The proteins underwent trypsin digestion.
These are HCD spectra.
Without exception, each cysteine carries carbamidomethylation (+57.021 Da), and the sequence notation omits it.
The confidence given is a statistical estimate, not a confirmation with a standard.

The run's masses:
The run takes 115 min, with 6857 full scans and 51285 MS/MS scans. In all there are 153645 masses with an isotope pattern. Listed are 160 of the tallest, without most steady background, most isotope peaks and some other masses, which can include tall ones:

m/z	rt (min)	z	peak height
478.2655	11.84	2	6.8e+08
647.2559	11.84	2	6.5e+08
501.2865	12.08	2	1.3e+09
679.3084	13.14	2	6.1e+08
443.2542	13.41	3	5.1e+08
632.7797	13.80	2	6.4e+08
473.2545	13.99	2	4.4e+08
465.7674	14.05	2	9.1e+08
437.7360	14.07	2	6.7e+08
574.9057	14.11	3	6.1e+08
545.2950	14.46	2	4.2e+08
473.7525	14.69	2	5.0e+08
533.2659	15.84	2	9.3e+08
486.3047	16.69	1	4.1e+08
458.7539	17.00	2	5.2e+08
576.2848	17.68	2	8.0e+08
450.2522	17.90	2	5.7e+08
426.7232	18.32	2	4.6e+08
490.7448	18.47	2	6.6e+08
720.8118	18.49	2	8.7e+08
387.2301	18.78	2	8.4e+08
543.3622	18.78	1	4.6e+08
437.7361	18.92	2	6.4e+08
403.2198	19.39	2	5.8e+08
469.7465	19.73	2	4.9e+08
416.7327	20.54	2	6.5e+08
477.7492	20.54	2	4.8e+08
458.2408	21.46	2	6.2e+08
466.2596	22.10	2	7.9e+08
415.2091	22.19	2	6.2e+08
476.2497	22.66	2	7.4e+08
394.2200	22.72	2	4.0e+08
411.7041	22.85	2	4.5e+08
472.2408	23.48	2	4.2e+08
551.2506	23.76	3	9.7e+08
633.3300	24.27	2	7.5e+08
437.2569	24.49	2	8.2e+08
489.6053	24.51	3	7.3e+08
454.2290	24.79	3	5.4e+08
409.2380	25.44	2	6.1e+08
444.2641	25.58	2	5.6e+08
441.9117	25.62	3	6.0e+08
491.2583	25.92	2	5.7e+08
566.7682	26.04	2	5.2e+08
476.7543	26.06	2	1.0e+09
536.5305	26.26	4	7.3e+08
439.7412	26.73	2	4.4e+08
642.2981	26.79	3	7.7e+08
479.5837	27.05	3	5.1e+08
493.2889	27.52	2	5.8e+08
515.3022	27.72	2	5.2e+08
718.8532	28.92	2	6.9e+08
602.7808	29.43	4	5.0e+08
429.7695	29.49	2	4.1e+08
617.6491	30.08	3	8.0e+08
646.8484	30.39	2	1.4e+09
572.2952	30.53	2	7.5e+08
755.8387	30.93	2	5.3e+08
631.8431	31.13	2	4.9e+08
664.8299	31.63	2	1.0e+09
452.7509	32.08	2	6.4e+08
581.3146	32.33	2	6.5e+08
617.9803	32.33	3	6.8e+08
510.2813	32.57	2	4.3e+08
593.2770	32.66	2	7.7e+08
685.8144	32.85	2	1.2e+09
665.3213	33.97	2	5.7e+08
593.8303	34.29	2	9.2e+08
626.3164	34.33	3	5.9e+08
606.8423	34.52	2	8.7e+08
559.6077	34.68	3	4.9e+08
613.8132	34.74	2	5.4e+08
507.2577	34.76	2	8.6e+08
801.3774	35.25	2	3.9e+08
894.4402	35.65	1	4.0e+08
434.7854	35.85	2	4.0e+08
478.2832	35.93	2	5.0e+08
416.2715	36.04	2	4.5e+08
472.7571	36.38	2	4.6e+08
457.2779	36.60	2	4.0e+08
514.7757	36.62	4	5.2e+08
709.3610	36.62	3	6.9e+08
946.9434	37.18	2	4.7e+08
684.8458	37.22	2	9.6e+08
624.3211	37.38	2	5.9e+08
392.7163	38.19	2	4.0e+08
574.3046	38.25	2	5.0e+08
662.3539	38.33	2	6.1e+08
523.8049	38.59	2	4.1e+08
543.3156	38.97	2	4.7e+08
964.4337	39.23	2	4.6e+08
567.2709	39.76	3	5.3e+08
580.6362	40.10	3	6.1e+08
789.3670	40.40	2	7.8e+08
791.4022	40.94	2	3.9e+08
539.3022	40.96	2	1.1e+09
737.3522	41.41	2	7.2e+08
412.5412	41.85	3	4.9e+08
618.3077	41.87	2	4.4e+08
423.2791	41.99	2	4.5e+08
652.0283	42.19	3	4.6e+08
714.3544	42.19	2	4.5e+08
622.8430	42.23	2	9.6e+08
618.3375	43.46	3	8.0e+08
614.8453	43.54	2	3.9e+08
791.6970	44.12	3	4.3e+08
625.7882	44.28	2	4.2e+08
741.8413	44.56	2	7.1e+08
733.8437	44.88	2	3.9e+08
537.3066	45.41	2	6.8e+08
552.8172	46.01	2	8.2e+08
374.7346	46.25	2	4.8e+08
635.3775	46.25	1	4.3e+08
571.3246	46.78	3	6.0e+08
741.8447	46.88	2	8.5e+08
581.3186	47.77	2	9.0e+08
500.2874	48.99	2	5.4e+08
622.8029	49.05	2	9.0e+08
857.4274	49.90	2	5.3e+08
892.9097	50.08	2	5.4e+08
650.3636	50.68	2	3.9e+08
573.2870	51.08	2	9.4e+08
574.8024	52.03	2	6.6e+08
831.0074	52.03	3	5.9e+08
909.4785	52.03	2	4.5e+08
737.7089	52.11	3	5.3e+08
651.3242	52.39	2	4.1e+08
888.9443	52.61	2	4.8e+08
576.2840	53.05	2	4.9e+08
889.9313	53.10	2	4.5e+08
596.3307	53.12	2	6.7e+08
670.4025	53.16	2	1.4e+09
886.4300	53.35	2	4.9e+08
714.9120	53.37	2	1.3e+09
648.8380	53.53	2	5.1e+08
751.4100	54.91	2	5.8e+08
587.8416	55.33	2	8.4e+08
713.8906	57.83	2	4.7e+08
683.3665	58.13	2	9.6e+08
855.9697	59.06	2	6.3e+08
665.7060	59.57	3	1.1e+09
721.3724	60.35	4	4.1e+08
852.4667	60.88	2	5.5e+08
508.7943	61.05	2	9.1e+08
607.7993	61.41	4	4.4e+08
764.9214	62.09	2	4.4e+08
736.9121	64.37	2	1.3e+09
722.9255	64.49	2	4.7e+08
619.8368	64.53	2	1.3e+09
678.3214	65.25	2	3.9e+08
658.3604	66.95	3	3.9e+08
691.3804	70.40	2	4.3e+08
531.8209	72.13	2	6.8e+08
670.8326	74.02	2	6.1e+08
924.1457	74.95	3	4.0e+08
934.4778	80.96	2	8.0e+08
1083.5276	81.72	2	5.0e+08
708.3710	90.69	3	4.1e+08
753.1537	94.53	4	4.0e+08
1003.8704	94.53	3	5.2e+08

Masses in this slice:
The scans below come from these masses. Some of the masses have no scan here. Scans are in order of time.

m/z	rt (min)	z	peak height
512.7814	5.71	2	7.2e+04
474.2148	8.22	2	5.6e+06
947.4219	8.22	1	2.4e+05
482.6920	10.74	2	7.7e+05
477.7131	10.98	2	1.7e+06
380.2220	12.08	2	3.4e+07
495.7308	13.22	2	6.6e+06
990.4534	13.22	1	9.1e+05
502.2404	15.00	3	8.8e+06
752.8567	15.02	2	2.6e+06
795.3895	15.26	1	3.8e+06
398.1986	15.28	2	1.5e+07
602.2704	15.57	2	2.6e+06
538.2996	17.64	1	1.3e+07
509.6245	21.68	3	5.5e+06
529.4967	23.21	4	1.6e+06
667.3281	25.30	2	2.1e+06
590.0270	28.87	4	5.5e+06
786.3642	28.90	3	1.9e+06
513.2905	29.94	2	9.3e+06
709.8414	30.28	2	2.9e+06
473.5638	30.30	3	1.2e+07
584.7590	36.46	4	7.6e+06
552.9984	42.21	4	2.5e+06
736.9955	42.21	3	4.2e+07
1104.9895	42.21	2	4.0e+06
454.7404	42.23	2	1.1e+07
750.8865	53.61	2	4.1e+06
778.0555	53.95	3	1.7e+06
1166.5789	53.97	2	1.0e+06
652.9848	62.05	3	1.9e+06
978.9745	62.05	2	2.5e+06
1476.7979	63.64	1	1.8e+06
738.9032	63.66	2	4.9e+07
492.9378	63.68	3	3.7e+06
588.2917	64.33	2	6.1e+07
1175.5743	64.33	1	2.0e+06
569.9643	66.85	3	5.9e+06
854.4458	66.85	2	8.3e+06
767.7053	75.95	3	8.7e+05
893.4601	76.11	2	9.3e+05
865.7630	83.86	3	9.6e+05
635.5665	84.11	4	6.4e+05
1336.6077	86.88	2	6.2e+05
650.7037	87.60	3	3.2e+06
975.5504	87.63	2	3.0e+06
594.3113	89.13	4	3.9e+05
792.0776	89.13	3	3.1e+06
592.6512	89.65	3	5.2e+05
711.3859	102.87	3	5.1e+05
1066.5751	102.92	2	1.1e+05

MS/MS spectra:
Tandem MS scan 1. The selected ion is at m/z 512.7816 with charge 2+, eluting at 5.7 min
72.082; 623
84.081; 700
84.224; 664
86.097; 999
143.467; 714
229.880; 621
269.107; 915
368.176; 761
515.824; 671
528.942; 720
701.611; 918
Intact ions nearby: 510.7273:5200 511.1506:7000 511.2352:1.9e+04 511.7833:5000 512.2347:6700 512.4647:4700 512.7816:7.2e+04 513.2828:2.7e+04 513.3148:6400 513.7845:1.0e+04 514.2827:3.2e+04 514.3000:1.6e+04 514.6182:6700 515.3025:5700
Matched peaks: -
Sequences that fit: no confident match

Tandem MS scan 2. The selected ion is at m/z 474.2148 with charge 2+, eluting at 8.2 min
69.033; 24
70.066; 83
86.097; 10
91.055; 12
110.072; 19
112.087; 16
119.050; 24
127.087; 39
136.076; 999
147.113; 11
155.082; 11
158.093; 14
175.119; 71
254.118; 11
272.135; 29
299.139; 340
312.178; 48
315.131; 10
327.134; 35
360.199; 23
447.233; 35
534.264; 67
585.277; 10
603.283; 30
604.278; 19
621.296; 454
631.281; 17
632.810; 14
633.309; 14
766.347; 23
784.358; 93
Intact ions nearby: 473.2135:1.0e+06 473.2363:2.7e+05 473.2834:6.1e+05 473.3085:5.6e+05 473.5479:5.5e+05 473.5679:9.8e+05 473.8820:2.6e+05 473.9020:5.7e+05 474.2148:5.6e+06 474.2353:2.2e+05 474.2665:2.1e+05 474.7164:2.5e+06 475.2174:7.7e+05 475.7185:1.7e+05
Matched peaks: 175.119 [y1 +R], 360.199 [y3 +AN], 447.233 [y4 +S], 534.264 [y5 +S], 621.296 [y6 +S], 784.358 [y7 +Y], 327.134 [b2 +YY], 158.093 [y1-NH3], 272.135 [y2-NH3], 603.283 [y6-H2O], 766.347 [y7-H2O], 299.139 [a2], 112.087 [R-NH3 immonium], 136.076 [Y immonium]
Sequences that fit:
  YYSSSANR (0.99)

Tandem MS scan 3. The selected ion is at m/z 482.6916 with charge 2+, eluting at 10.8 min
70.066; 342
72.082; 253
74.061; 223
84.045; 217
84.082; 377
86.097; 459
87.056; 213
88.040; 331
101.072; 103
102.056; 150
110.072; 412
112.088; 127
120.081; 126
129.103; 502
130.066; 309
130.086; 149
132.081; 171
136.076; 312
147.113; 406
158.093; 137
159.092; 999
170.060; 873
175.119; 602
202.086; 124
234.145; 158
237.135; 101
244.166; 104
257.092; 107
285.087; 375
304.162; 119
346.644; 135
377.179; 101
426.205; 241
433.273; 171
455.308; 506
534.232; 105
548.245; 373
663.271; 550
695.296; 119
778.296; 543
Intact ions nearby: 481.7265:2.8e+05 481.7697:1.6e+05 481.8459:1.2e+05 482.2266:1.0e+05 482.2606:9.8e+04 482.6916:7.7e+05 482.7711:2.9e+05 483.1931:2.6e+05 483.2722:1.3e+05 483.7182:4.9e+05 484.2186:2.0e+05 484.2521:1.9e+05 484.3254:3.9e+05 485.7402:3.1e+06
Matched peaks: 175.119 [y1 +R], 377.179 [y3 +SD], 548.245 [y5 +GN], 663.271 [y6 +D], 778.296 [y7 +D], 158.093 [y1-NH3], 87.056 [N immonium], 88.040 [D immonium], 112.088 [R-NH3 immonium], 159.092 [W immonium]
Sequences that fit:
  WDDGNSDR (0.99)

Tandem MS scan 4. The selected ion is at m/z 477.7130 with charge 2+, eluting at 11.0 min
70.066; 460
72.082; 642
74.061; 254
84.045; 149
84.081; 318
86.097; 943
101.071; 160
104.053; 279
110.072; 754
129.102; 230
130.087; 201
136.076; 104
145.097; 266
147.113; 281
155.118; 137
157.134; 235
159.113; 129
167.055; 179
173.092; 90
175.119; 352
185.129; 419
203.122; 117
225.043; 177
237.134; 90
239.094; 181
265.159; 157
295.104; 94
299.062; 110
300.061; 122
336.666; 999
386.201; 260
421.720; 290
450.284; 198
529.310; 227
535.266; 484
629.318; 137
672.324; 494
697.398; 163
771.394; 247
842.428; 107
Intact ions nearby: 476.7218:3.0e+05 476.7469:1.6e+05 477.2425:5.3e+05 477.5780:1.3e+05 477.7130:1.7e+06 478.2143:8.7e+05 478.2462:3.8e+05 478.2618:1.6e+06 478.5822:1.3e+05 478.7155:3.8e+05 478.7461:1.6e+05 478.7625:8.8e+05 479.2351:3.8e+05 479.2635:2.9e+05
Matched peaks: 147.113 [y1 +K], 129.102 [y1-H2O], 130.087 [y1-NH3], 74.061 [T immonium], 84.081 [K-NH3 immonium], 104.053 [M immonium], 110.072 [H immonium], 136.076 [Y immonium]
Sequences that fit:
  GSMHMYTK (0.25)
  another sequence or form (0.75)

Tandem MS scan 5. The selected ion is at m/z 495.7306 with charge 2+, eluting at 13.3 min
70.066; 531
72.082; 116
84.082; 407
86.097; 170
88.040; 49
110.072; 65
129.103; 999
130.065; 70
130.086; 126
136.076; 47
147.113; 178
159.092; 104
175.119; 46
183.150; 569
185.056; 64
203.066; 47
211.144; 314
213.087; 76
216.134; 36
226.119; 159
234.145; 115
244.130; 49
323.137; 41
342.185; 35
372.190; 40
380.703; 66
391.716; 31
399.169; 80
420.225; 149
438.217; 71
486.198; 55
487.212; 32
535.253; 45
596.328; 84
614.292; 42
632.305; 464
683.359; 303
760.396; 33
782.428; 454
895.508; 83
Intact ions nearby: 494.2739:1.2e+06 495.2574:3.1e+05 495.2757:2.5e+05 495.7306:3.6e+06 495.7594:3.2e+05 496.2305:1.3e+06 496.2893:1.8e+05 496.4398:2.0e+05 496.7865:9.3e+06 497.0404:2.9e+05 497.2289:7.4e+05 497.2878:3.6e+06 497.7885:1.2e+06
Matched peaks: 147.113 [y1 +K], 234.145 [y2 +S], 420.225 [y3 +W], 535.253 [y4 +D], 632.305 [y5 +P], 760.396 [y6 +K], 380.703 [y6²⁺], 438.217 [y7²⁺ +D], 129.103 [y1-H2O], 130.086 [y1-NH3], 216.134 [y2-H2O], 614.292 [y5-H2O], 372.190 [y6-NH3²⁺], 88.040 [a1], 203.066 [a2], 399.169 [int. PDW], 486.198 [int. PDWS], 70.066 [P immonium], 84.082 [K-NH3 immonium], 159.092 [W immonium]
Sequences that fit:
  DDKPDWSK (0.99)

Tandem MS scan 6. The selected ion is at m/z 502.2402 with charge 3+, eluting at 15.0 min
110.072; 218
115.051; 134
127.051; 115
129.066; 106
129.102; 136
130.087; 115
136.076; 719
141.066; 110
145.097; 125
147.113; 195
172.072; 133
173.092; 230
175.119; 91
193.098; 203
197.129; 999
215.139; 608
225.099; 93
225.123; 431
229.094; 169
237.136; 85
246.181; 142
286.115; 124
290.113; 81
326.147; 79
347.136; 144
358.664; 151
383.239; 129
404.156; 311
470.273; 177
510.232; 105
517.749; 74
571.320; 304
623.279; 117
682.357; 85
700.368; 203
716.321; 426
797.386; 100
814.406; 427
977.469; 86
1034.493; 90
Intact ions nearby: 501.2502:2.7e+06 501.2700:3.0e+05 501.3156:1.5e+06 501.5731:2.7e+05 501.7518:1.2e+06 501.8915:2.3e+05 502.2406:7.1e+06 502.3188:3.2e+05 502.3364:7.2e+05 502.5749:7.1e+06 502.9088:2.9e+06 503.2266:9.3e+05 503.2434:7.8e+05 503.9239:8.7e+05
Matched peaks: 147.113 [y1 +K], 246.181 [y2 +V], 383.239 [y3 +H], 470.273 [y4 +S], 571.320 [y5 +T], 700.368 [y6 +E], 814.406 [y7 +N], 977.469 [y8 +Y], 1034.493 [y9 +G], 517.749 [y9²⁺], 129.102 [y1-H2O], 130.087 [y1-NH3], 682.357 [y6-H2O], 797.386 [y7-NH3], 623.279 [y12-NH3²⁺], 225.123 [b2-H2O], 510.232 [b6-H2O], 215.139 [a2], 115.051 [int. GG], 172.072 [int. GN], 225.099 [int. SH], 229.094 [int. GGN], 237.136 [int. HV], 286.115 [int. GGNG], 326.147 [int. TSH], 110.072 [H immonium], 136.076 [Y immonium]
Sequences that fit:
  ELGGNGYNETSHVK (0.99)

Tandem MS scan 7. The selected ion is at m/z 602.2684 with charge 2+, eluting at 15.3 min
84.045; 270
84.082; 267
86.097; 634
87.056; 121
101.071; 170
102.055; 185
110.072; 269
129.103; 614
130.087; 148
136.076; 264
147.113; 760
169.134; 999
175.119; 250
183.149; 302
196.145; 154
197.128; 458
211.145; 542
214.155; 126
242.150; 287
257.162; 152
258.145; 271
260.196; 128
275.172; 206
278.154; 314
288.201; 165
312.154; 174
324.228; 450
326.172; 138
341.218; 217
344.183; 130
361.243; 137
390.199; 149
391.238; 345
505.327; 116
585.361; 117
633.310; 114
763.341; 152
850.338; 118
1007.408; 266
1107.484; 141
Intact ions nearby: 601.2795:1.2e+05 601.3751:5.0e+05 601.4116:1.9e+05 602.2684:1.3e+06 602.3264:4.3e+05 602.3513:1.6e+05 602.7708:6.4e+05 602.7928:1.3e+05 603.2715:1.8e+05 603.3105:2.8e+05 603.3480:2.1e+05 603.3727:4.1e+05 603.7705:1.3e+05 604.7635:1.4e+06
Matched peaks: 147.113 [y1 +K], 275.172 [y2 +Q], 390.199 [y3 +D], 763.341 [y6 +MNQ], 1007.408 [y8 +DE], 197.128 [b2 +PV], 312.154 [b3 +D], 129.103 [y1-H2O], 130.087 [y1-NH3], 257.162 [y2-H2O], 258.145 [y2-NH3], 169.134 [a2], 84.045 [E-H2O immonium], 84.082 [K-NH3 immonium], 87.056 [N immonium], 101.071 [Q immonium], 102.055 [E immonium]
Sequences that fit:
  PVDEMNQDQK (0.99)

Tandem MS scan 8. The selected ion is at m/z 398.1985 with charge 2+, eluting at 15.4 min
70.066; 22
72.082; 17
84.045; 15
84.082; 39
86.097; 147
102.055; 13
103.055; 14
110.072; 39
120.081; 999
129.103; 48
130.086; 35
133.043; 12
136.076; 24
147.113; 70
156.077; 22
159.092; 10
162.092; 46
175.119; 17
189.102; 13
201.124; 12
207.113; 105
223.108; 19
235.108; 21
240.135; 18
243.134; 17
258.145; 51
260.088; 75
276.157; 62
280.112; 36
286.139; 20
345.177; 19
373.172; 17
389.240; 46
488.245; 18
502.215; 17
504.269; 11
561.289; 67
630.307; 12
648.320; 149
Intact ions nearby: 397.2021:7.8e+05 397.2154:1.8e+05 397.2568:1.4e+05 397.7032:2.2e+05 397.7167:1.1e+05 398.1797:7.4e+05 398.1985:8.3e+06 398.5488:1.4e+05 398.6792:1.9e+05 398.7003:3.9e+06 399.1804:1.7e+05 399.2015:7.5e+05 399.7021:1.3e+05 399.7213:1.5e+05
Matched peaks: 147.113 [y1 +K], 276.157 [y2 +E], 389.240 [y3 +L], 504.269 [y4 +D], 561.289 [y5 +G], 648.320 [y6 +S], 235.108 [b2 +FS], 129.103 [y1-H2O], 130.086 [y1-NH3], 258.145 [y2-H2O], 630.307 [y6-H2O], 207.113 [a2], 243.134 [int. LE], 260.088 [int. SGD], 286.139 [int. GDL], 373.172 [int. SGDL], 84.045 [E-H2O immonium], 84.082 [K-NH3 immonium], 86.097 [L/I immonium], 102.055 [E immonium], 120.081 [F immonium]
Sequences that fit:
  FSGDLEK (0.99)

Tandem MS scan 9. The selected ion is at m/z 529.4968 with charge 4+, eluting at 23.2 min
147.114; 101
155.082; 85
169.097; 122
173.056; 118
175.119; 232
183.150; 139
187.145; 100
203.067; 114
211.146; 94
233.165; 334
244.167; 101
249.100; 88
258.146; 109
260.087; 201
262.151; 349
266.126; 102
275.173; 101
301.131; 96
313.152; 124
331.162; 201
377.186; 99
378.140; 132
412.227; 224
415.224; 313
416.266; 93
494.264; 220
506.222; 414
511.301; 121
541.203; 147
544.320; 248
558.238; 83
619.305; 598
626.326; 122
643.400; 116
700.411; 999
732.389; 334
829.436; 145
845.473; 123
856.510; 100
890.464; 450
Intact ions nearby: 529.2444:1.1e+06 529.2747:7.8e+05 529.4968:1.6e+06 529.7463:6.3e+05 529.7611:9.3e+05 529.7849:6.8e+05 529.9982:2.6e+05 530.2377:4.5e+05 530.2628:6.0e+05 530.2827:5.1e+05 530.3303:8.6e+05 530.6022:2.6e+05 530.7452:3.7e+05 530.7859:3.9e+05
Matched peaks: 147.114 [y1 +K], 275.173 [y2 +Q], 412.227 [y3 +H], 511.301 [y4 +V], 626.326 [y5 +D], 258.146 [y2-NH3], 233.165 [a2]
Sequences that fit:
  FLQEHYPTENDNDVHQK with an M+1 precursor (0.90)

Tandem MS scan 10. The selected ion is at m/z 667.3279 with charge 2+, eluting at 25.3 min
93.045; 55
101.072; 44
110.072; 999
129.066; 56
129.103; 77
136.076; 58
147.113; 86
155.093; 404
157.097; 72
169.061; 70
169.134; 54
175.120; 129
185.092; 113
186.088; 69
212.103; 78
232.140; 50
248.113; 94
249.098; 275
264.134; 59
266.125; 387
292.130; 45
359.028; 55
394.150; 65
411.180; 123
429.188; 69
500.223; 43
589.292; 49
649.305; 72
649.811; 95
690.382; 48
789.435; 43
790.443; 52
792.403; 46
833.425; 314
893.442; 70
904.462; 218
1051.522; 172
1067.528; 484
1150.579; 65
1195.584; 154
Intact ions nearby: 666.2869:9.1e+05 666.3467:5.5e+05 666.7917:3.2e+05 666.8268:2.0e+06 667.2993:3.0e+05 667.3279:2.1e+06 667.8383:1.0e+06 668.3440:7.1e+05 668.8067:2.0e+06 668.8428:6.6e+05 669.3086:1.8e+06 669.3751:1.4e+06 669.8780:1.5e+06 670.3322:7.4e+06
Matched peaks: 175.120 [y1 +R], 833.425 [y7], 904.462 [y8 +A], 1067.528 [y9 +Y], 1195.584 [y10 +Q], 266.125 [b2 +HQ], 429.188 [b3 +Y], 500.223 [b4 +A], 589.292 [y10-H2O²⁺], 248.113 [b2-H2O], 249.098 [b2-NH3], 411.180 [b3-H2O], 212.103 [int. PN], 264.134 [int. QY-CO], 292.130 [int. QY], 101.072 [Q immonium], 110.072 [H immonium], 136.076 [Y immonium]
Sequences that fit:
  HQYAPNVNSFR with an M+1 precursor (0.99)

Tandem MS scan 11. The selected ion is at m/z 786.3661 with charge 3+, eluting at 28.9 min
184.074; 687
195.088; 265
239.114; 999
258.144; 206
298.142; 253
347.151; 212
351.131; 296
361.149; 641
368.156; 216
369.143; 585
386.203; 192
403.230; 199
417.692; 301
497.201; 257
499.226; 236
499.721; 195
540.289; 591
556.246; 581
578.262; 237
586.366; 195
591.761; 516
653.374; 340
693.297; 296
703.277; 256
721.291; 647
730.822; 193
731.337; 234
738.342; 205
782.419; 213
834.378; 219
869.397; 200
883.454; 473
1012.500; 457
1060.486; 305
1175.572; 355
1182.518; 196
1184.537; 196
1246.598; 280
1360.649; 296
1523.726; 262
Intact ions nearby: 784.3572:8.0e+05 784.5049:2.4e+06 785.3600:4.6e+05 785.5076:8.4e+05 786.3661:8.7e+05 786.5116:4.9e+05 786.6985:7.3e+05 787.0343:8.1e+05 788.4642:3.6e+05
Matched peaks: 403.230 [y3 +QQK], 540.289 [y4 +H], 653.374 [y5 +I], 782.419 [y6 +E], 1012.500 [y8 +ET], 1175.572 [y9 +Y], 1246.598 [y10 +A], 1360.649 [y11 +N], 1523.726 [y12 +Y], 239.114 [b2 +TH], 368.156 [b3 +E], 497.201 [b4 +E], 721.291 [b6 +SH], 361.149 [b6²⁺], 834.378 [b7 +I], 417.692 [b7²⁺], 499.226 [b8²⁺ +Y], 556.246 [b9²⁺ +N], 1182.518 [b10 +A], 591.761 [b10²⁺], 258.144 [y2-NH3], 386.203 [y3-NH3], 703.277 [b6-H2O], 693.297 [a6]
Sequences that fit:
  THEESHIYNAYETEIHQQK (0.99)

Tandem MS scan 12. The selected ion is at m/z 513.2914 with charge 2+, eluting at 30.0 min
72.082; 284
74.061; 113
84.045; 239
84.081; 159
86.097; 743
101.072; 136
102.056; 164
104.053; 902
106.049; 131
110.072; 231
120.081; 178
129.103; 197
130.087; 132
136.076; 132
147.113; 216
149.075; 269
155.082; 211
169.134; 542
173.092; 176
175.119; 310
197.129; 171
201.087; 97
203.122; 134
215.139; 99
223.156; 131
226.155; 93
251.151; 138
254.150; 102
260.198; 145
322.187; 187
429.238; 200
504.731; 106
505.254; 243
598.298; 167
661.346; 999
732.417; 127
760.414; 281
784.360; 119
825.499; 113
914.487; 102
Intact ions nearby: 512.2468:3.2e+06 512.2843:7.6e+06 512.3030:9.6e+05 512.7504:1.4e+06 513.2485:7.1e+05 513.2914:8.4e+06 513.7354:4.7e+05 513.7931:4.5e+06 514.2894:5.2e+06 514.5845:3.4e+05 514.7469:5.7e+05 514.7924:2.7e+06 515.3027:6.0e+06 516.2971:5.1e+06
Matched peaks: -
Sequences that fit: unidentified

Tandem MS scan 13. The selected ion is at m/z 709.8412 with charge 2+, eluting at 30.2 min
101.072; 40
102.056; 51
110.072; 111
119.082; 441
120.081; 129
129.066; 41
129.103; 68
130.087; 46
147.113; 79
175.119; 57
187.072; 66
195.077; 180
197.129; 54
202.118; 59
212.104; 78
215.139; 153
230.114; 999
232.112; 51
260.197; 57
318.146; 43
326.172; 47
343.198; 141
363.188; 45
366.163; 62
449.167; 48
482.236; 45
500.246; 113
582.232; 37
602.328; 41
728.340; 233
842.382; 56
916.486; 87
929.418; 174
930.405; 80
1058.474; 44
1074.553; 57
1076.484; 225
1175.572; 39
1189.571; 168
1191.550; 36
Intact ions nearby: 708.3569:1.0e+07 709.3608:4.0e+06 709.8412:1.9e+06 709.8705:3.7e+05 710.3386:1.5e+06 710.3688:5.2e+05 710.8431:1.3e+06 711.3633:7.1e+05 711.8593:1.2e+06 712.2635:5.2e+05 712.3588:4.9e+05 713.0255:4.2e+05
Matched peaks: 147.113 [y1 +K], 363.188 [y3 +TD], 500.246 [y4 +H], 728.340 [y6 +PM], 842.382 [y7 +N], 929.418 [y8 +S], 1076.484 [y9 +F], 1189.571 [y10 +I], 230.114 [b2 +TQ], 343.198 [b3 +I], 129.103 [y1-H2O], 130.087 [y1-NH3], 482.236 [y4-H2O], 1058.474 [y9-H2O], 212.104 [b2-H2O], 326.172 [b3-NH3], 202.118 [a2], 582.232 [int. PMHTD], 101.072 [Q immonium], 110.072 [H immonium], 120.081 [F immonium]
Sequences that fit:
  TQIFSNPMHTDK (0.99)

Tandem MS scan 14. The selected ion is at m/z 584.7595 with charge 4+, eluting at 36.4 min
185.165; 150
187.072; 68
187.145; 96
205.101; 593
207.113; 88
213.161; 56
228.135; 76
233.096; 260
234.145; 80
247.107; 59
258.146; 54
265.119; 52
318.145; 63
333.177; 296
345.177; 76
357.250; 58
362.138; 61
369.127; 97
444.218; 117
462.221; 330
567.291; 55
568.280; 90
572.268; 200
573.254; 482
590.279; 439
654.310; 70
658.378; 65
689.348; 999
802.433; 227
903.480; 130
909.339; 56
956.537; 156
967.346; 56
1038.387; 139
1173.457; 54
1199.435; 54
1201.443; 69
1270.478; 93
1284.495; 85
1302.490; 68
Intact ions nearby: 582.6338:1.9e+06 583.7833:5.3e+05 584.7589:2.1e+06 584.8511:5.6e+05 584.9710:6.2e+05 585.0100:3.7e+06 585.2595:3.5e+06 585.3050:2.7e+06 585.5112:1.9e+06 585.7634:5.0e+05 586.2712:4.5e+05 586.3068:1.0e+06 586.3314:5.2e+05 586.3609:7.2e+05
Matched peaks: -
Sequences that fit: not identified

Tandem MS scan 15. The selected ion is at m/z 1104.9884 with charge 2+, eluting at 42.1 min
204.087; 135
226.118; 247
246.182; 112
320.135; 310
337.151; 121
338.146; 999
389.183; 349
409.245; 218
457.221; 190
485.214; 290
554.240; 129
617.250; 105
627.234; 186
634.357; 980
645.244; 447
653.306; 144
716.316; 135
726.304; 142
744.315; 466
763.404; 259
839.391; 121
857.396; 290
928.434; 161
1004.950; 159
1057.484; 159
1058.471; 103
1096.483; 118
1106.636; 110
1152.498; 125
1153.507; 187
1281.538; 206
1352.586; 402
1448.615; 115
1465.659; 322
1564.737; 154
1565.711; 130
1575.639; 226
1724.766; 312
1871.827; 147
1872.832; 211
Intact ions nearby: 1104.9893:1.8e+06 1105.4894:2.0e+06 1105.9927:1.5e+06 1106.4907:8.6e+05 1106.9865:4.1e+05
Matched peaks: 246.182 [y2 +VK], 409.245 [y3 +Y], 634.357 [y5 +PQ], 763.404 [y6 +E], 1152.498 [y9 +NCD], 1281.538 [y10 +E], 1352.586 [y11 +A], 1465.659 [y12 +L], 1564.737 [y13 +V], 1724.766 [y14 +C], 1871.827 [y15 +F], 1004.950 [y16²⁺ +H], 338.146 [b3 +EAH], 485.214 [b4 +F], 645.244 [b5 +C], 744.315 [b6 +V], 857.396 [b7 +L], 928.434 [b8 +A], 1057.484 [b9 +E], 1575.639 [b13], 1448.615 [y12-NH3], 320.135 [b3-H2O], 627.234 [b5-H2O], 726.304 [b6-H2O], 839.391 [b7-H2O], 1153.507 [b10-H2O], 457.221 [a4], 617.250 [a5], 716.316 [a6], 1096.483 [precursor-NH3²⁺], 226.118 [int. PQ], 389.183 [int. PQY], 1872.832 [y15 isotope]
Sequences that fit:
  EAHFCVLAENCDEPQYVK (0.99)

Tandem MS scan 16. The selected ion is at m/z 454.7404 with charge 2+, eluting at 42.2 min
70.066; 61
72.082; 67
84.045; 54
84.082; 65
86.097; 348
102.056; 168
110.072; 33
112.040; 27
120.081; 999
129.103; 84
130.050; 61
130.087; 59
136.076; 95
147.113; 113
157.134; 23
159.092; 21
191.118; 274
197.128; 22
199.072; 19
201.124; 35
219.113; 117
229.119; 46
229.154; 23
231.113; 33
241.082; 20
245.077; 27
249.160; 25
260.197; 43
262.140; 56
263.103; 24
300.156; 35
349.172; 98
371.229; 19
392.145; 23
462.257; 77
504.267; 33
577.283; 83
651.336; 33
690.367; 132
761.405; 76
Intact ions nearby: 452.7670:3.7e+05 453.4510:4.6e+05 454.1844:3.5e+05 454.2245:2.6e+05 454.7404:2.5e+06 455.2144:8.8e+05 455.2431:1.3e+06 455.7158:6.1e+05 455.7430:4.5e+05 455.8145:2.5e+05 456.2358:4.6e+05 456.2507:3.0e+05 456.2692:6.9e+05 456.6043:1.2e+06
Matched peaks: 147.113 [y1 +K], 262.140 [y2 +D], 349.172 [y3 +S], 462.257 [y4 +L], 577.283 [y5 +D], 690.367 [y6 +L], 761.405 [y7 +A], 219.113 [b2 +FA], 129.103 [y1-H2O], 130.087 [y1-NH3], 191.118 [a2], 201.124 [int. LS], 229.119 [int. LD], 300.156 [int. ALD], 84.082 [K-NH3 immonium], 86.097 [L/I immonium], 120.081 [F immonium]
Sequences that fit:
  FALDLSDK (0.99)

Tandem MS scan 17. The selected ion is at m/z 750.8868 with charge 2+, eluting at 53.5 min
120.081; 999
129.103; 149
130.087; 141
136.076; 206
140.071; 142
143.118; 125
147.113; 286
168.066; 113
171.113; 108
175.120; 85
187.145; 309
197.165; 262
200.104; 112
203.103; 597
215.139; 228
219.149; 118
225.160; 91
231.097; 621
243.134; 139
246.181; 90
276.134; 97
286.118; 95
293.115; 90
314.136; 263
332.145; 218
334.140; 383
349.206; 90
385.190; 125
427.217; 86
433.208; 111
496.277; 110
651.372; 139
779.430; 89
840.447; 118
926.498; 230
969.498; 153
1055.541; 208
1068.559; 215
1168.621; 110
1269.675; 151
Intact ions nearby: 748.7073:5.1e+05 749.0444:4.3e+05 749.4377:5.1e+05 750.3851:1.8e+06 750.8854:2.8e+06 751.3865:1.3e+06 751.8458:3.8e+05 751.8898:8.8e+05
Matched peaks: 147.113 [y1 +K], 349.206 [y3 +TT], 496.277 [y4 +F], 840.447 [y8], 969.498 [y9 +E], 1068.559 [y10 +V], 334.140 [b3 +ADF], 433.208 [b4 +V], 129.103 [y1-H2O], 130.087 [y1-NH3], 120.081 [F immonium]
Sequences that fit:
  ADFVVESTGVFTTK (0.98)
Likely interfering peptide: TETLEFQYELVK (2+, m/z 750.39): 231.097 [b2], 246.181 [y2], 332.145 [b3], 651.372 [y5], 779.430 [y6], 926.498 [y7], 1055.541 [y8], 1168.621 [y9], 1269.675 [y10]

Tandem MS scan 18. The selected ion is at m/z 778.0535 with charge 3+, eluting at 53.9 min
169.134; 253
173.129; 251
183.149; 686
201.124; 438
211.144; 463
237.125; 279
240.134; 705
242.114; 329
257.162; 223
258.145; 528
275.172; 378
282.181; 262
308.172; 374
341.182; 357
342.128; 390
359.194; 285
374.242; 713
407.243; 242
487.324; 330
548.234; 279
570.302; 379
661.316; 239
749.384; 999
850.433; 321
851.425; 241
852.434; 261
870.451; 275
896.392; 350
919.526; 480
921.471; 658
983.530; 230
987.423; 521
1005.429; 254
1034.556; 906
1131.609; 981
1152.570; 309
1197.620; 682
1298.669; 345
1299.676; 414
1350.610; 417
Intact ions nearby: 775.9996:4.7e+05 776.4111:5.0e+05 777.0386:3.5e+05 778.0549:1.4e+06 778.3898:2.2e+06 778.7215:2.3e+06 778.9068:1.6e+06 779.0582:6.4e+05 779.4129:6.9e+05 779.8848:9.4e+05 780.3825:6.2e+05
Matched peaks: 749.384 [y6], 850.433 [y7 +T], 921.471 [y8 +A], 1034.556 [y9 +L], 1131.609 [y10 +P], 1005.429 [b11], 242.114 [b3-H2O], 987.423 [b11-H2O], 282.181 [int. PLA]
Sequences that fit:
  TGTAWGSGDATPVPLATPVNEYK (0.90)
Likely interfering peptide: GTVTYDGDFLIVQK (2+, m/z 778.41): 258.145 [b3], 275.172 [y2], 359.194 [b4], 374.242 [y3], 487.324 [y4], 919.526 [y8], 1197.620 [y10], 1298.669 [y11]

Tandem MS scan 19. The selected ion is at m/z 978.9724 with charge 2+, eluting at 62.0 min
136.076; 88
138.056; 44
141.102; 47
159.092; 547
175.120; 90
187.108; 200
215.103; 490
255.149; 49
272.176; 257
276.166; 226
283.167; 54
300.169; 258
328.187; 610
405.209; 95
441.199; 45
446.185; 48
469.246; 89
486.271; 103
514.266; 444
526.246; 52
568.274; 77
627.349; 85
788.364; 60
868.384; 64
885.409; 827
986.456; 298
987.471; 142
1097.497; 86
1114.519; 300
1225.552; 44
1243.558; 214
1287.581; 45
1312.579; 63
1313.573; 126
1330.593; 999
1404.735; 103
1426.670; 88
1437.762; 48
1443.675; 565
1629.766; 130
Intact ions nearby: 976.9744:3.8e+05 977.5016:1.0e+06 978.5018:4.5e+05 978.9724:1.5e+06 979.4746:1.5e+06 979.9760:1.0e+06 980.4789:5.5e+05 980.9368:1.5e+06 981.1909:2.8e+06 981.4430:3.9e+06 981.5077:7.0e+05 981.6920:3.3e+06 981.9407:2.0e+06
Matched peaks: 175.120 [y1 +R], 276.166 [y2 +T], 405.209 [y3 +E], 568.274 [y4 +Y], 788.364 [y6 +GY], 885.409 [y7 +P], 986.456 [y8 +T], 1114.519 [y9 +Q], 1243.558 [y10 +E], 1330.593 [y11 +S], 1443.675 [y12 +I], 1629.766 [y13 +W], 215.103 [b2 +DV], 328.187 [b3 +L], 514.266 [b4 +W], 627.349 [b5 +I], 868.384 [y7-NH3], 1097.497 [y9-NH3], 1225.552 [y10-H2O], 1312.579 [y11-H2O], 1313.573 [y11-NH3], 187.108 [a2], 486.271 [a4], 272.176 [int. LW-CO], 300.169 [int. LW], 446.185 [int. SEQT], 136.076 [Y immonium], 159.092 [W immonium]
Sequences that fit:
  DVLWISEQTPGYYETR (0.99)

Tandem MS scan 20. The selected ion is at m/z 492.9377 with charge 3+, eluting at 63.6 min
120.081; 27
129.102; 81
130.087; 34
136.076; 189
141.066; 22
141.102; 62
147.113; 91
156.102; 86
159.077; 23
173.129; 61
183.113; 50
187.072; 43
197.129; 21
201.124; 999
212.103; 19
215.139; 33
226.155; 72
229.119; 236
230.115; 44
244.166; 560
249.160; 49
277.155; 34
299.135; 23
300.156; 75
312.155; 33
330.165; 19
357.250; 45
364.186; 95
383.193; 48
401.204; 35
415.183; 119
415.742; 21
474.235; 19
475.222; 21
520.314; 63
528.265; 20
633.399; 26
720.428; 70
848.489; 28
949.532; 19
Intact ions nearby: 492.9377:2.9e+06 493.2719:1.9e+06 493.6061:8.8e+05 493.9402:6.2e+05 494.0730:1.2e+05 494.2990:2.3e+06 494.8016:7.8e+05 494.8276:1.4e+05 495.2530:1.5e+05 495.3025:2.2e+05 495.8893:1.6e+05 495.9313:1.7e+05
Matched peaks: 147.113 [y1 +K], 244.166 [y2 +P], 357.250 [y3 +I], 520.314 [y4 +Y], 633.399 [y5 +I], 720.428 [y6 +S], 848.489 [y7 +Q], 949.532 [y8 +T], 229.119 [b2 +DI], 300.156 [b3 +A], 415.183 [b4 +D], 528.265 [b5 +I], 129.102 [y1-H2O], 130.087 [y1-NH3], 226.155 [y2-H2O], 415.742 [y7-H2O²⁺], 201.124 [a2], 159.077 [int. AD-CO], 187.072 [int. AD], 197.129 [int. IT-H2O], 212.103 [int. TQ-H2O], 215.139 [int. IT], 230.115 [int. TQ], 249.160 [int. IY-CO], 277.155 [int. IY], 312.155 [int. DIT-H2O], 330.165 [int. DIT], 364.186 [int. SIY], 401.204 [int. ADIT], 136.076 [Y immonium]
Sequences that fit:
  DIADITQSIYIPK (0.99)

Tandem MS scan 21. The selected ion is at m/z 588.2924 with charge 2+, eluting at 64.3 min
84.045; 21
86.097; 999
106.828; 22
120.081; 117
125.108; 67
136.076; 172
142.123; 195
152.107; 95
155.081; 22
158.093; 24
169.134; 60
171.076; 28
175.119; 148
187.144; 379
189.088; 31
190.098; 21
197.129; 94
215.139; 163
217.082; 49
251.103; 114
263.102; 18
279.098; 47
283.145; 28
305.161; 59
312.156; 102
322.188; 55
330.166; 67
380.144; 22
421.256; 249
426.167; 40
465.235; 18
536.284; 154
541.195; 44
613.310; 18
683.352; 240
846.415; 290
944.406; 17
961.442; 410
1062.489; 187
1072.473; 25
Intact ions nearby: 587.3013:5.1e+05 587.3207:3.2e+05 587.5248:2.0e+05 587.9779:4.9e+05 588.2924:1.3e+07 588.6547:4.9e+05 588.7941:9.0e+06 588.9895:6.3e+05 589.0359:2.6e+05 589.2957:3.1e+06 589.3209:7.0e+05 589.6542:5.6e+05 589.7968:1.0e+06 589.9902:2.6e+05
Matched peaks: 175.119 [y1 +R], 322.188 [y2 +F], 421.256 [y3 +V], 536.284 [y4 +D], 683.352 [y5 +F], 846.415 [y6 +Y], 961.442 [y7 +D], 1062.489 [y8 +T], 215.139 [b2 +LT], 330.166 [b3 +D], 158.093 [y1-NH3], 305.161 [y2-NH3], 197.129 [b2-H2O], 312.156 [b3-H2O], 187.144 [a2], 189.088 [int. TD-CO], 217.082 [int. TD], 251.103 [int. DY-CO], 263.102 [int. FD], 279.098 [int. DY], 380.144 [int. TDY], 426.167 [int. DYF], 541.195 [int. DYFD], 86.097 [L/I immonium], 120.081 [F immonium], 136.076 [Y immonium]
Sequences that fit:
  LTDYFDVFR (0.99)

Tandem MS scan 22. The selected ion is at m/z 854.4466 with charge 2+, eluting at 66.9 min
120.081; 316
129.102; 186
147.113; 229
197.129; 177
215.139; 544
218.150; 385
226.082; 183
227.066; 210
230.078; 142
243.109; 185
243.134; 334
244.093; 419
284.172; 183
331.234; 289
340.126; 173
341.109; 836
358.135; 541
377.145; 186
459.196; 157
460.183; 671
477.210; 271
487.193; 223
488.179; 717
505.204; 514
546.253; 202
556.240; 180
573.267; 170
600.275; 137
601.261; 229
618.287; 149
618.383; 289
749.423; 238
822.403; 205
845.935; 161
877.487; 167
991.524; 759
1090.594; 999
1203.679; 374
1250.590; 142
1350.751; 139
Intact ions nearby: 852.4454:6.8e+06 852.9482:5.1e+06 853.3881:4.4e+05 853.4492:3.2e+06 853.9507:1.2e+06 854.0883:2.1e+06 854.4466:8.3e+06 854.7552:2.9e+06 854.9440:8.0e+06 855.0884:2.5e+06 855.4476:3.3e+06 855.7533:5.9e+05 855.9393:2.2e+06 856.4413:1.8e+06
Matched peaks: 147.113 [y1 +K], 218.150 [y2 +A], 331.234 [y3 +I], 618.383 [y6 +SSI], 749.423 [y7 +M], 877.487 [y8 +Q], 991.524 [y9 +N], 1090.594 [y10 +V], 1203.679 [y11 +I], 1350.751 [y12 +F], 244.093 [b2 +QD], 358.135 [b3 +N], 505.204 [b4 +F], 618.287 [b5 +I], 129.102 [y1-H2O], 226.082 [b2-H2O], 227.066 [b2-NH3], 340.126 [b3-H2O], 341.109 [b3-NH3], 487.193 [b4-H2O], 488.179 [b4-NH3], 600.275 [b5-H2O], 601.261 [b5-NH3], 477.210 [a4], 845.935 [precursor-NH3²⁺], 230.078 [int. DN], 243.109 [int. NQ], 377.145 [int. DNF], 120.081 [F immonium]
Sequences that fit:
  QDNFIVNQMSSIIAK (0.99)

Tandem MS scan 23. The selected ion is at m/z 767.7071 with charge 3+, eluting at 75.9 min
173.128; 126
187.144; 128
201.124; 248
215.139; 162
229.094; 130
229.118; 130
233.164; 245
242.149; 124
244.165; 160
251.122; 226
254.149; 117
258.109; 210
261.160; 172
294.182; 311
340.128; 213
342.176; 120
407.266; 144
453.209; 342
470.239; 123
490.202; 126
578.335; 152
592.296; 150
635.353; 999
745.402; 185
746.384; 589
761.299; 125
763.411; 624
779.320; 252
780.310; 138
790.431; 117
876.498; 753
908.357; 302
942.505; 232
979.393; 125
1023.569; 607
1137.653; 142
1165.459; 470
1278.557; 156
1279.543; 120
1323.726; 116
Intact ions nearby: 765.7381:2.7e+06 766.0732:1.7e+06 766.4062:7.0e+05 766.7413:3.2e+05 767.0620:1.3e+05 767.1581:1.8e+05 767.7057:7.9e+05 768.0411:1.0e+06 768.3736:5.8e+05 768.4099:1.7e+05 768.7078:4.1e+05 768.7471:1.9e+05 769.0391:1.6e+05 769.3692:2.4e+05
Matched peaks: 294.182 [y2 +FK], 407.266 [y3 +L], 261.160 [y4²⁺ +N], 578.335 [y5 +G], 635.353 [y6 +G], 763.411 [y7 +Q], 876.498 [y8 +I], 1023.569 [y9 +F], 779.320 [b9], 908.357 [b10 +E], 979.393 [b11 +A], 1165.459 [b13 +AD], 1278.557 [b14 +L], 746.384 [y7-NH3], 761.299 [b9-H2O], 251.122 [a2], 201.124 [int. DL-CO], 229.094 [int. GGN], 229.118 [int. DL], 242.149 [int. IQ], 258.109 [int. AAD], 342.176 [int. GGNL]
Sequences that fit:
  MFGGGGSNAEAADLFIQGGNLFK (0.99)

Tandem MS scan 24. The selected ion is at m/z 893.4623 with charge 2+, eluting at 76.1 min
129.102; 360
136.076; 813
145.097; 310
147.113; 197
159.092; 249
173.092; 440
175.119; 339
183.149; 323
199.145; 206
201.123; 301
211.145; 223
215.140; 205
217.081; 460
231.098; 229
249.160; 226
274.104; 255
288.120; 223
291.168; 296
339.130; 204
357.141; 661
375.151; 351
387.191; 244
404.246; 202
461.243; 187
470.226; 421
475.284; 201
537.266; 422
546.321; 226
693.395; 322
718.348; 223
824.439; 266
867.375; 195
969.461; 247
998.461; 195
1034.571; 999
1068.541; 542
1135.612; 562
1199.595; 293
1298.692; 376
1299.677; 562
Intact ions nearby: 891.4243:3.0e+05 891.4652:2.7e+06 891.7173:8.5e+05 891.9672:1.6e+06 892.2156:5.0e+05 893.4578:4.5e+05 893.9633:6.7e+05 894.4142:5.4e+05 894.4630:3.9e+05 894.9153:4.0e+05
Matched peaks: 147.113 [y1 +K], 291.168 [y3 +SG], 404.246 [y4 +L], 475.284 [y5 +A], 546.321 [y6 +A], 693.395 [y7 +F], 824.439 [y8 +M], 1034.571 [y10 +PL], 1135.612 [y11 +T], 1298.692 [y12 +Y], 217.081 [b2 +TD], 274.104 [b3 +G], 375.151 [b4 +T], 129.102 [y1-H2O], 357.141 [b4-H2O], 470.226 [b5-H2O], 183.149 [int. PL-CO], 201.123 [int. LS], 211.145 [int. PL], 215.140 [int. TL], 136.076 [Y immonium]
Sequences that fit:
  TDGTLYTPLMFAALSGK (0.99)

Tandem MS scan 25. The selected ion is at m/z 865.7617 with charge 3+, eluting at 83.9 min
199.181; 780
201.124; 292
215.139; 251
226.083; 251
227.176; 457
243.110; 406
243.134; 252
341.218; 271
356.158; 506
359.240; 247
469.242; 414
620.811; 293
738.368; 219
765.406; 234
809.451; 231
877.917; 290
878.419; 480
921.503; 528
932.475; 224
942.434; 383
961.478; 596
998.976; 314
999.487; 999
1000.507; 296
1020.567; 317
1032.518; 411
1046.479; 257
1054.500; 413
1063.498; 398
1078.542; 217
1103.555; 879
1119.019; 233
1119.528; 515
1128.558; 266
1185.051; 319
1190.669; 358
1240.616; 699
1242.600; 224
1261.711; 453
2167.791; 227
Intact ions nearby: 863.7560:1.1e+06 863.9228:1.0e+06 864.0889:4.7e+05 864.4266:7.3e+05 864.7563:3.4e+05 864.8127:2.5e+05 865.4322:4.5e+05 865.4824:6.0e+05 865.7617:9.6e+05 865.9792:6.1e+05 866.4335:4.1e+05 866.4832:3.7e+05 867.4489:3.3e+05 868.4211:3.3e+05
Matched peaks: 359.240 [y3 +AIR], 961.478 [y7], 1032.518 [y8 +A], 1103.555 [y9 +A], 1240.616 [y10 +H], 620.811 [y10²⁺], 877.917 [y14²⁺], 942.434 [y15²⁺ +E], 998.976 [y16²⁺ +L], 1063.498 [y17²⁺ +E], 1185.051 [y19²⁺ +NQ[Deamidated]], 227.176 [b2 +LL], 341.218 [b3 +N], 1054.500 [b17²⁺], 1119.019 [b18²⁺ +E], 1119.528 [y18-NH3²⁺], 199.181 [a2], 215.139 [int. EL-CO], 243.134 [int. EL], 878.419 [y14²⁺ isotope]
Sequences that fit:
  LLNQ[Deamidated]ELEFETHHAAYFYEAIR (0.55)
  LLNQELEFETHHAAYFYEAIR with an M+1 precursor (0.35)
  LLN[Deamidated]QELEFETHHAAYFYEAIR (0.10)

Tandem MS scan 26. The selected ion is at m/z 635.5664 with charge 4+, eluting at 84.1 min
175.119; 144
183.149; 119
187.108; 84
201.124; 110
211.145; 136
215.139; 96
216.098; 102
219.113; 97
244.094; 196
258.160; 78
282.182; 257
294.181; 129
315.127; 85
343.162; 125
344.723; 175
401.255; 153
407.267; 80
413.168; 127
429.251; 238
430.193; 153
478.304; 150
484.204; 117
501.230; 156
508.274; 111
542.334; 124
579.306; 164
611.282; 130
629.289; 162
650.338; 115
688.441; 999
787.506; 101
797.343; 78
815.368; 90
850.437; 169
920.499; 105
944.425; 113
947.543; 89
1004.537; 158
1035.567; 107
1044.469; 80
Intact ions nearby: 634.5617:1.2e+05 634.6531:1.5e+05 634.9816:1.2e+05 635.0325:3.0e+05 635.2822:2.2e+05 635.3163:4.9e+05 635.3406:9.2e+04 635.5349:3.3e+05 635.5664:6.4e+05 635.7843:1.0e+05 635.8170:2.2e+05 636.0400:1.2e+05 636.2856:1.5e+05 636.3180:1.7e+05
Matched peaks: 407.267 [y3 +FIK], 478.304 [y4 +A], 688.441 [y6 +PL], 344.723 [y6²⁺], 787.506 [y7 +V], 947.543 [y8 +C], 216.098 [b2 +QS], 430.193 [b4 +DV], 501.230 [b5 +A], 629.289 [b6 +Q], 815.368 [b7 +W], 413.168 [b4-NH3], 484.204 [b5-NH3], 611.282 [b6-H2O], 183.149 [int. PL-CO], 211.145 [int. PL], 219.113 [int. AF], 244.094 [int. NE], 282.182 [int. PLA], 343.162 [int. EVN], 429.251 [int. PLAF], 542.334 [int. PLAFI]
Sequences that fit:
  QSDVAQWEVNEAFSCVPLAFIK with an M+1 precursor (0.98)

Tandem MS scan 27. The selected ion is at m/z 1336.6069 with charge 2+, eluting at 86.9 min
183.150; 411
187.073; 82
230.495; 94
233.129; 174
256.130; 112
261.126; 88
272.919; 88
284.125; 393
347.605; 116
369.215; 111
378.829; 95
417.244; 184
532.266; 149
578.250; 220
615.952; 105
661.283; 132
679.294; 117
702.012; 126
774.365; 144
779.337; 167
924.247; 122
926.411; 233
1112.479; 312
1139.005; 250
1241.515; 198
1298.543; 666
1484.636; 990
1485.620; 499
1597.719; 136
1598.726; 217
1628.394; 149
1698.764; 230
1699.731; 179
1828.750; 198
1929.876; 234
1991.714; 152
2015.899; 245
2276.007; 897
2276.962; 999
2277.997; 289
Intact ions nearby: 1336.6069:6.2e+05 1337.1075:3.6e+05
Matched peaks: 417.244 [y3 +IER], 532.266 [y4 +D], 779.337 [y6 +SC], 926.411 [y7 +F], 1112.479 [y8 +W], 1241.515 [y9 +E], 1298.543 [y10 +G], 1484.636 [y11 +W], 1597.719 [y12 +I], 1698.764 [y13 +T], 2015.899 [y16 +STE], 2276.007 [y18 +PY], 187.073 [b2 +GE], 284.125 [b3 +P], 256.130 [a3], 233.129 [int. PY-CO], 261.126 [int. PY], 578.250 [int. PYSTE], 679.294 [int. PYSTET], 1598.726 [y12 isotope]
Sequences that fit:
  GEPIPYSTETIWGEWFSCDIER (0.99)

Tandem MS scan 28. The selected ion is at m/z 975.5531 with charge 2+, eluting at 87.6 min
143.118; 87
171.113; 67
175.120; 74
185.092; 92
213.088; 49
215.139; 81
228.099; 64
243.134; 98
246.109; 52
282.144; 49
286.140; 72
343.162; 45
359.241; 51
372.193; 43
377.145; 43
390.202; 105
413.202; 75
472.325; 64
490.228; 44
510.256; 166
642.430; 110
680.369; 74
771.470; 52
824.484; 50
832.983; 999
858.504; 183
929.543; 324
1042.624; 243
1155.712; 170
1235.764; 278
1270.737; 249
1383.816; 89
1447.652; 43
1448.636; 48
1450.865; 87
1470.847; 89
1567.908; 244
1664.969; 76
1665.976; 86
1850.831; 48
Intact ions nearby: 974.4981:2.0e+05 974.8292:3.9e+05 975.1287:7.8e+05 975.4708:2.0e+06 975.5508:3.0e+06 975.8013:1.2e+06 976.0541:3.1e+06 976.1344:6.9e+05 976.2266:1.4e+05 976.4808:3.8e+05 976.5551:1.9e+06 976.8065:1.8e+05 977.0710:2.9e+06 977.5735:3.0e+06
Matched peaks: 175.120 [y1 +R], 359.241 [y3 +AL], 472.325 [y4 +L], 642.430 [y6 +GI], 771.470 [y7 +E], 858.504 [y8 +S], 929.543 [y9 +A], 1042.624 [y10 +L], 1155.712 [y11 +L], 1270.737 [y12 +D], 1383.816 [y13 +L], 1470.847 [y14 +S], 1567.908 [y15 +P], 1664.969 [y16 +P], 832.983 [y16²⁺], 171.113 [b2 +GI], 286.140 [b3 +D], 143.118 [a2], 185.092 [int. PS], 213.088 [int. DP], 282.144 [int. PPS], 413.202 [int. PSLD], 510.256 [int. PPSLD], 1665.976 [y16 isotope]
Sequences that fit:
  GIDPPSLDLLASEGILALR (0.99)

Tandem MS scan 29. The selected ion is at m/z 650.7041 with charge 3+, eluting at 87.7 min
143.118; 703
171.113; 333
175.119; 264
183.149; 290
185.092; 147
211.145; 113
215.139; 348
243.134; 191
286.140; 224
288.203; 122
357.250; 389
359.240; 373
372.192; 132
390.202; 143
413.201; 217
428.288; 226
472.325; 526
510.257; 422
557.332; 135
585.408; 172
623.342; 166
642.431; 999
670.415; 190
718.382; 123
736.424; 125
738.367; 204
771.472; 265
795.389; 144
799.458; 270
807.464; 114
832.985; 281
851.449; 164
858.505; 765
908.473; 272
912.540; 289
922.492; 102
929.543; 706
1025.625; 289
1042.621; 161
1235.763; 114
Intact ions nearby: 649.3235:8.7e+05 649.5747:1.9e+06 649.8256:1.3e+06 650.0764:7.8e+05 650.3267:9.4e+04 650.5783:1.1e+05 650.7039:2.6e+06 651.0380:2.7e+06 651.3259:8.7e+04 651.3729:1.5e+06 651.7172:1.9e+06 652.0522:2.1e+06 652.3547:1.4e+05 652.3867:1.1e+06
Same neutral mass as scan 28, at another charge and at about the same time. Recurring here: scan 28's y3, y4, y6, y7, y8, y9, y10 and y16²⁺.
Matched peaks: 175.119 [y1 +R], 288.203 [y2 +L], 359.240 [y3 +A], 472.325 [y4 +L], 585.408 [y5 +I], 642.431 [y6 +G], 771.472 [y7 +E], 858.505 [y8 +S], 929.543 [y9 +A], 1042.621 [y10 +L], 832.985 [y16²⁺], 171.113 [b2 +GI], 286.140 [b3 +D], 795.389 [b8], 908.473 [b9 +L], 143.118 [a2], 185.092 [int. PS], 413.201 [int. PSLD], 510.257 [int. PPSLD], 623.342 [int. PPSLDL]
Sequences that fit:
  GIDPPSLDLLASEGILALR (0.99)

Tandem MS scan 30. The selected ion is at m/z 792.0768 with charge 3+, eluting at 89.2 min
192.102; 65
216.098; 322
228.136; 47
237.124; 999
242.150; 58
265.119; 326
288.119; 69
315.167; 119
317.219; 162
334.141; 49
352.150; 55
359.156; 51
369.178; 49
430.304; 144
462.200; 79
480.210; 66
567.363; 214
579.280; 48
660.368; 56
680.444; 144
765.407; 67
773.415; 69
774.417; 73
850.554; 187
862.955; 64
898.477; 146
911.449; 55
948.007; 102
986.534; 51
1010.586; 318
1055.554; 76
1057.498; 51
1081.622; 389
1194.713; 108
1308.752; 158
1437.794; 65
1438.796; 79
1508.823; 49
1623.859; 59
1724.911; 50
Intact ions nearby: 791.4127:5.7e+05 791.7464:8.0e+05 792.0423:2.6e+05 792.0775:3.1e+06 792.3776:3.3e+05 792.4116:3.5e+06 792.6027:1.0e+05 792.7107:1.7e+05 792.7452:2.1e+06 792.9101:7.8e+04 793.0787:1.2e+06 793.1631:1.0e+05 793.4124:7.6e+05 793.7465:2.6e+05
Matched peaks: 317.219 [y3 +GLK], 430.304 [y4 +L], 567.363 [y5 +H], 680.444 [y6 +L], 850.554 [y8 +GL], 1010.586 [y9 +C], 1081.622 [y10 +A], 1194.713 [y11 +L], 1308.752 [y12 +N], 1437.794 [y13 +E], 1508.823 [y14 +A], 1623.859 [y15 +D], 1724.911 [y16 +T], 862.955 [y16²⁺], 898.477 [y17²⁺ +A], 948.007 [y18²⁺ +V], 1055.554 [y20²⁺ +SQ], 265.119 [b2 +TY], 352.150 [b3 +S], 480.210 [b4 +Q], 579.280 [b5 +V], 334.141 [b3-H2O], 462.200 [b4-H2O], 237.124 [a2], 216.098 [int. SQ], 228.136 [int. QV], 288.119 [int. ATD], 315.167 [int. SQV], 359.156 [int. ATDA], 1438.796 [y13 isotope]
Sequences that fit:
  TYSQVATDAENLACGLLHLGLK (0.99)

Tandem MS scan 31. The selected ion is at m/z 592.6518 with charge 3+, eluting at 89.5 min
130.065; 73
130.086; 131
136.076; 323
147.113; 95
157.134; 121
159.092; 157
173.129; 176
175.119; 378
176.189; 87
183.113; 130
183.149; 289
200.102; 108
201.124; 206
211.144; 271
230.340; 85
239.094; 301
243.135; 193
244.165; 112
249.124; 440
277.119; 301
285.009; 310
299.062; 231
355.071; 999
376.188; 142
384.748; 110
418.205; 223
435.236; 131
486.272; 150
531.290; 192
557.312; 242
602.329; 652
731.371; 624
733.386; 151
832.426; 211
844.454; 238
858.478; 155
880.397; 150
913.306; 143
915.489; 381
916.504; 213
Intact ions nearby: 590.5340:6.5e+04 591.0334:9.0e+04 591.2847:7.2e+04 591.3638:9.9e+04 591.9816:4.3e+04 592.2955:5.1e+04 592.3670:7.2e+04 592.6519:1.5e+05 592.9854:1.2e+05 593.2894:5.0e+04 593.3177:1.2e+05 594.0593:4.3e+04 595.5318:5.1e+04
Matched peaks: 175.119 [y1 +R], 418.205 [y3 +QD], 531.290 [y4 +I], 602.329 [y5 +A], 731.371 [y6 +E], 844.454 [y7 +L], 915.489 [y8 +A], 277.119 [b2 +EF], 376.188 [b3 +V], 249.124 [a2], 486.272 [int. PLFQ], 557.312 [int. PLFQA]
Sequences that fit:
  EFVPLFQALEAIQDR (0.99)

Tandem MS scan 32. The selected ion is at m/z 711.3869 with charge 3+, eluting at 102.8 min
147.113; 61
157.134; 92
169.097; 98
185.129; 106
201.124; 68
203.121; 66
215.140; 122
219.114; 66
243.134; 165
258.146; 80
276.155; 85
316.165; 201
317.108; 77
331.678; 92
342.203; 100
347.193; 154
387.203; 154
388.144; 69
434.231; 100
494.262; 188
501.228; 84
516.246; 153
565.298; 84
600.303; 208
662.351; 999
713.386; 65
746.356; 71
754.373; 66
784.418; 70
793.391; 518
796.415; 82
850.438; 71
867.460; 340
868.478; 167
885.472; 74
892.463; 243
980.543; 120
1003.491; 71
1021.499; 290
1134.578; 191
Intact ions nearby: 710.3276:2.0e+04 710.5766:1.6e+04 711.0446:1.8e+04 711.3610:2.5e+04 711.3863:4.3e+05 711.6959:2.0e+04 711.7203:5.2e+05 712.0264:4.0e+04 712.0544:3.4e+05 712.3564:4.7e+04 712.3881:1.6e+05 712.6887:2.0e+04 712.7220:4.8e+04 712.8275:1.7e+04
Matched peaks: 147.113 [y1 +K], 276.155 [y2 +E], 347.193 [y3 +A], 494.262 [y4 +F], 565.298 [y5 +A], 662.351 [y6 +P], 331.678 [y6²⁺], 793.391 [y7 +M], 892.463 [y8 +V], 1021.499 [y9 +E], 1134.578 [y10 +L], 185.129 [b2 +LA], 501.228 [b5 +SND], 600.303 [b6 +V], 713.386 [b7 +L], 784.418 [b8 +A], 885.472 [b9 +T], 258.146 [y2-H2O], 1003.491 [y9-H2O], 867.460 [b9-H2O], 980.543 [b10-H2O], 157.134 [a2], 169.097 [int. PA], 215.140 [int. TI], 219.114 [int. AF], 243.134 [int. LE], 316.165 [int. PAF], 317.108 [int. SND], 342.203 [int. LEV], 387.203 [int. PAFA], 388.144 [int. ASND], 516.246 [int. PAFAE]
Sequences that fit:
  LASNDVLATILEVMPAFAEK (0.99)

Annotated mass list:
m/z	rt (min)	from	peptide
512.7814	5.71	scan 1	unknown
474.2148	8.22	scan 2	YYSSSANR
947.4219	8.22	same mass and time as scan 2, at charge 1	YYSSSANR
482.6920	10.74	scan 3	WDDGNSDR
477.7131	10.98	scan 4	GSMHMYTK (only a guess)
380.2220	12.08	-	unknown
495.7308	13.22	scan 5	DDKPDWSK
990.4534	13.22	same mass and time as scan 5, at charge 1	DDKPDWSK
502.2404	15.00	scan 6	ELGGNGYNETSHVK
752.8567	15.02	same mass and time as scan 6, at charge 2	ELGGNGYNETSHVK
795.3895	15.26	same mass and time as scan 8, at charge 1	FSGDLEK
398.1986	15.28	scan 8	FSGDLEK
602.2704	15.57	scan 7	PVDEMNQDQK
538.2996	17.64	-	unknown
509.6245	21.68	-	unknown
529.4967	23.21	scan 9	FLQEHYPTENDNDVHQK with an M+1 precursor
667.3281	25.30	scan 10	HQYAPNVNSFR with an M+1 precursor
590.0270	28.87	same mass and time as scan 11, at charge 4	THEESHIYNAYETEIHQQK
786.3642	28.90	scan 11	THEESHIYNAYETEIHQQK
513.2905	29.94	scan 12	unknown
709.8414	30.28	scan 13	TQIFSNPMHTDK
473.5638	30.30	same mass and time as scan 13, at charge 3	TQIFSNPMHTDK
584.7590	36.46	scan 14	unknown
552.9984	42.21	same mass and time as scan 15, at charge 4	EAHFCVLAENCDEPQYVK
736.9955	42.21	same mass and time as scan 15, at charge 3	EAHFCVLAENCDEPQYVK
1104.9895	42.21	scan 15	EAHFCVLAENCDEPQYVK
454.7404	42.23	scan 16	FALDLSDK
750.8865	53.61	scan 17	ADFVVESTGVFTTK
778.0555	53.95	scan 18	TGTAWGSGDATPVPLATPVNEYK
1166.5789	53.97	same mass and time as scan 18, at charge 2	TGTAWGSGDATPVPLATPVNEYK
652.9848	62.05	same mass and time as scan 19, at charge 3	DVLWISEQTPGYYETR
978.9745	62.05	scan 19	DVLWISEQTPGYYETR
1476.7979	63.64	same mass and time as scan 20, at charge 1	DIADITQSIYIPK
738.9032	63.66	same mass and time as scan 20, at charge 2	DIADITQSIYIPK
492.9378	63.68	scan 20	DIADITQSIYIPK
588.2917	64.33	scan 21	LTDYFDVFR
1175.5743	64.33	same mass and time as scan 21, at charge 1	LTDYFDVFR
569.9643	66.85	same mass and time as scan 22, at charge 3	QDNFIVNQMSSIIAK
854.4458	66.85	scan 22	QDNFIVNQMSSIIAK
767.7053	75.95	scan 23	MFGGGGSNAEAADLFIQGGNLFK
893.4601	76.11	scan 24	TDGTLYTPLMFAALSGK
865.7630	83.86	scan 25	LLNQ[Deamidated]ELEFETHHAAYFYEAIR (modification uncertain)
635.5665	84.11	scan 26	QSDVAQWEVNEAFSCVPLAFIK with an M+1 precursor
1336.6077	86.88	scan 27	GEPIPYSTETIWGEWFSCDIER
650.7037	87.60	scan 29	GIDPPSLDLLASEGILALR
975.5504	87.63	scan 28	GIDPPSLDLLASEGILALR
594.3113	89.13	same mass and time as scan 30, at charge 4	TYSQVATDAENLACGLLHLGLK
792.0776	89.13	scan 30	TYSQVATDAENLACGLLHLGLK
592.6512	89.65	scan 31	EFVPLFQALEAIQDR
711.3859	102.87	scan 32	LASNDVLATILEVMPAFAEK
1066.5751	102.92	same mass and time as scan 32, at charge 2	LASNDVLATILEVMPAFAEK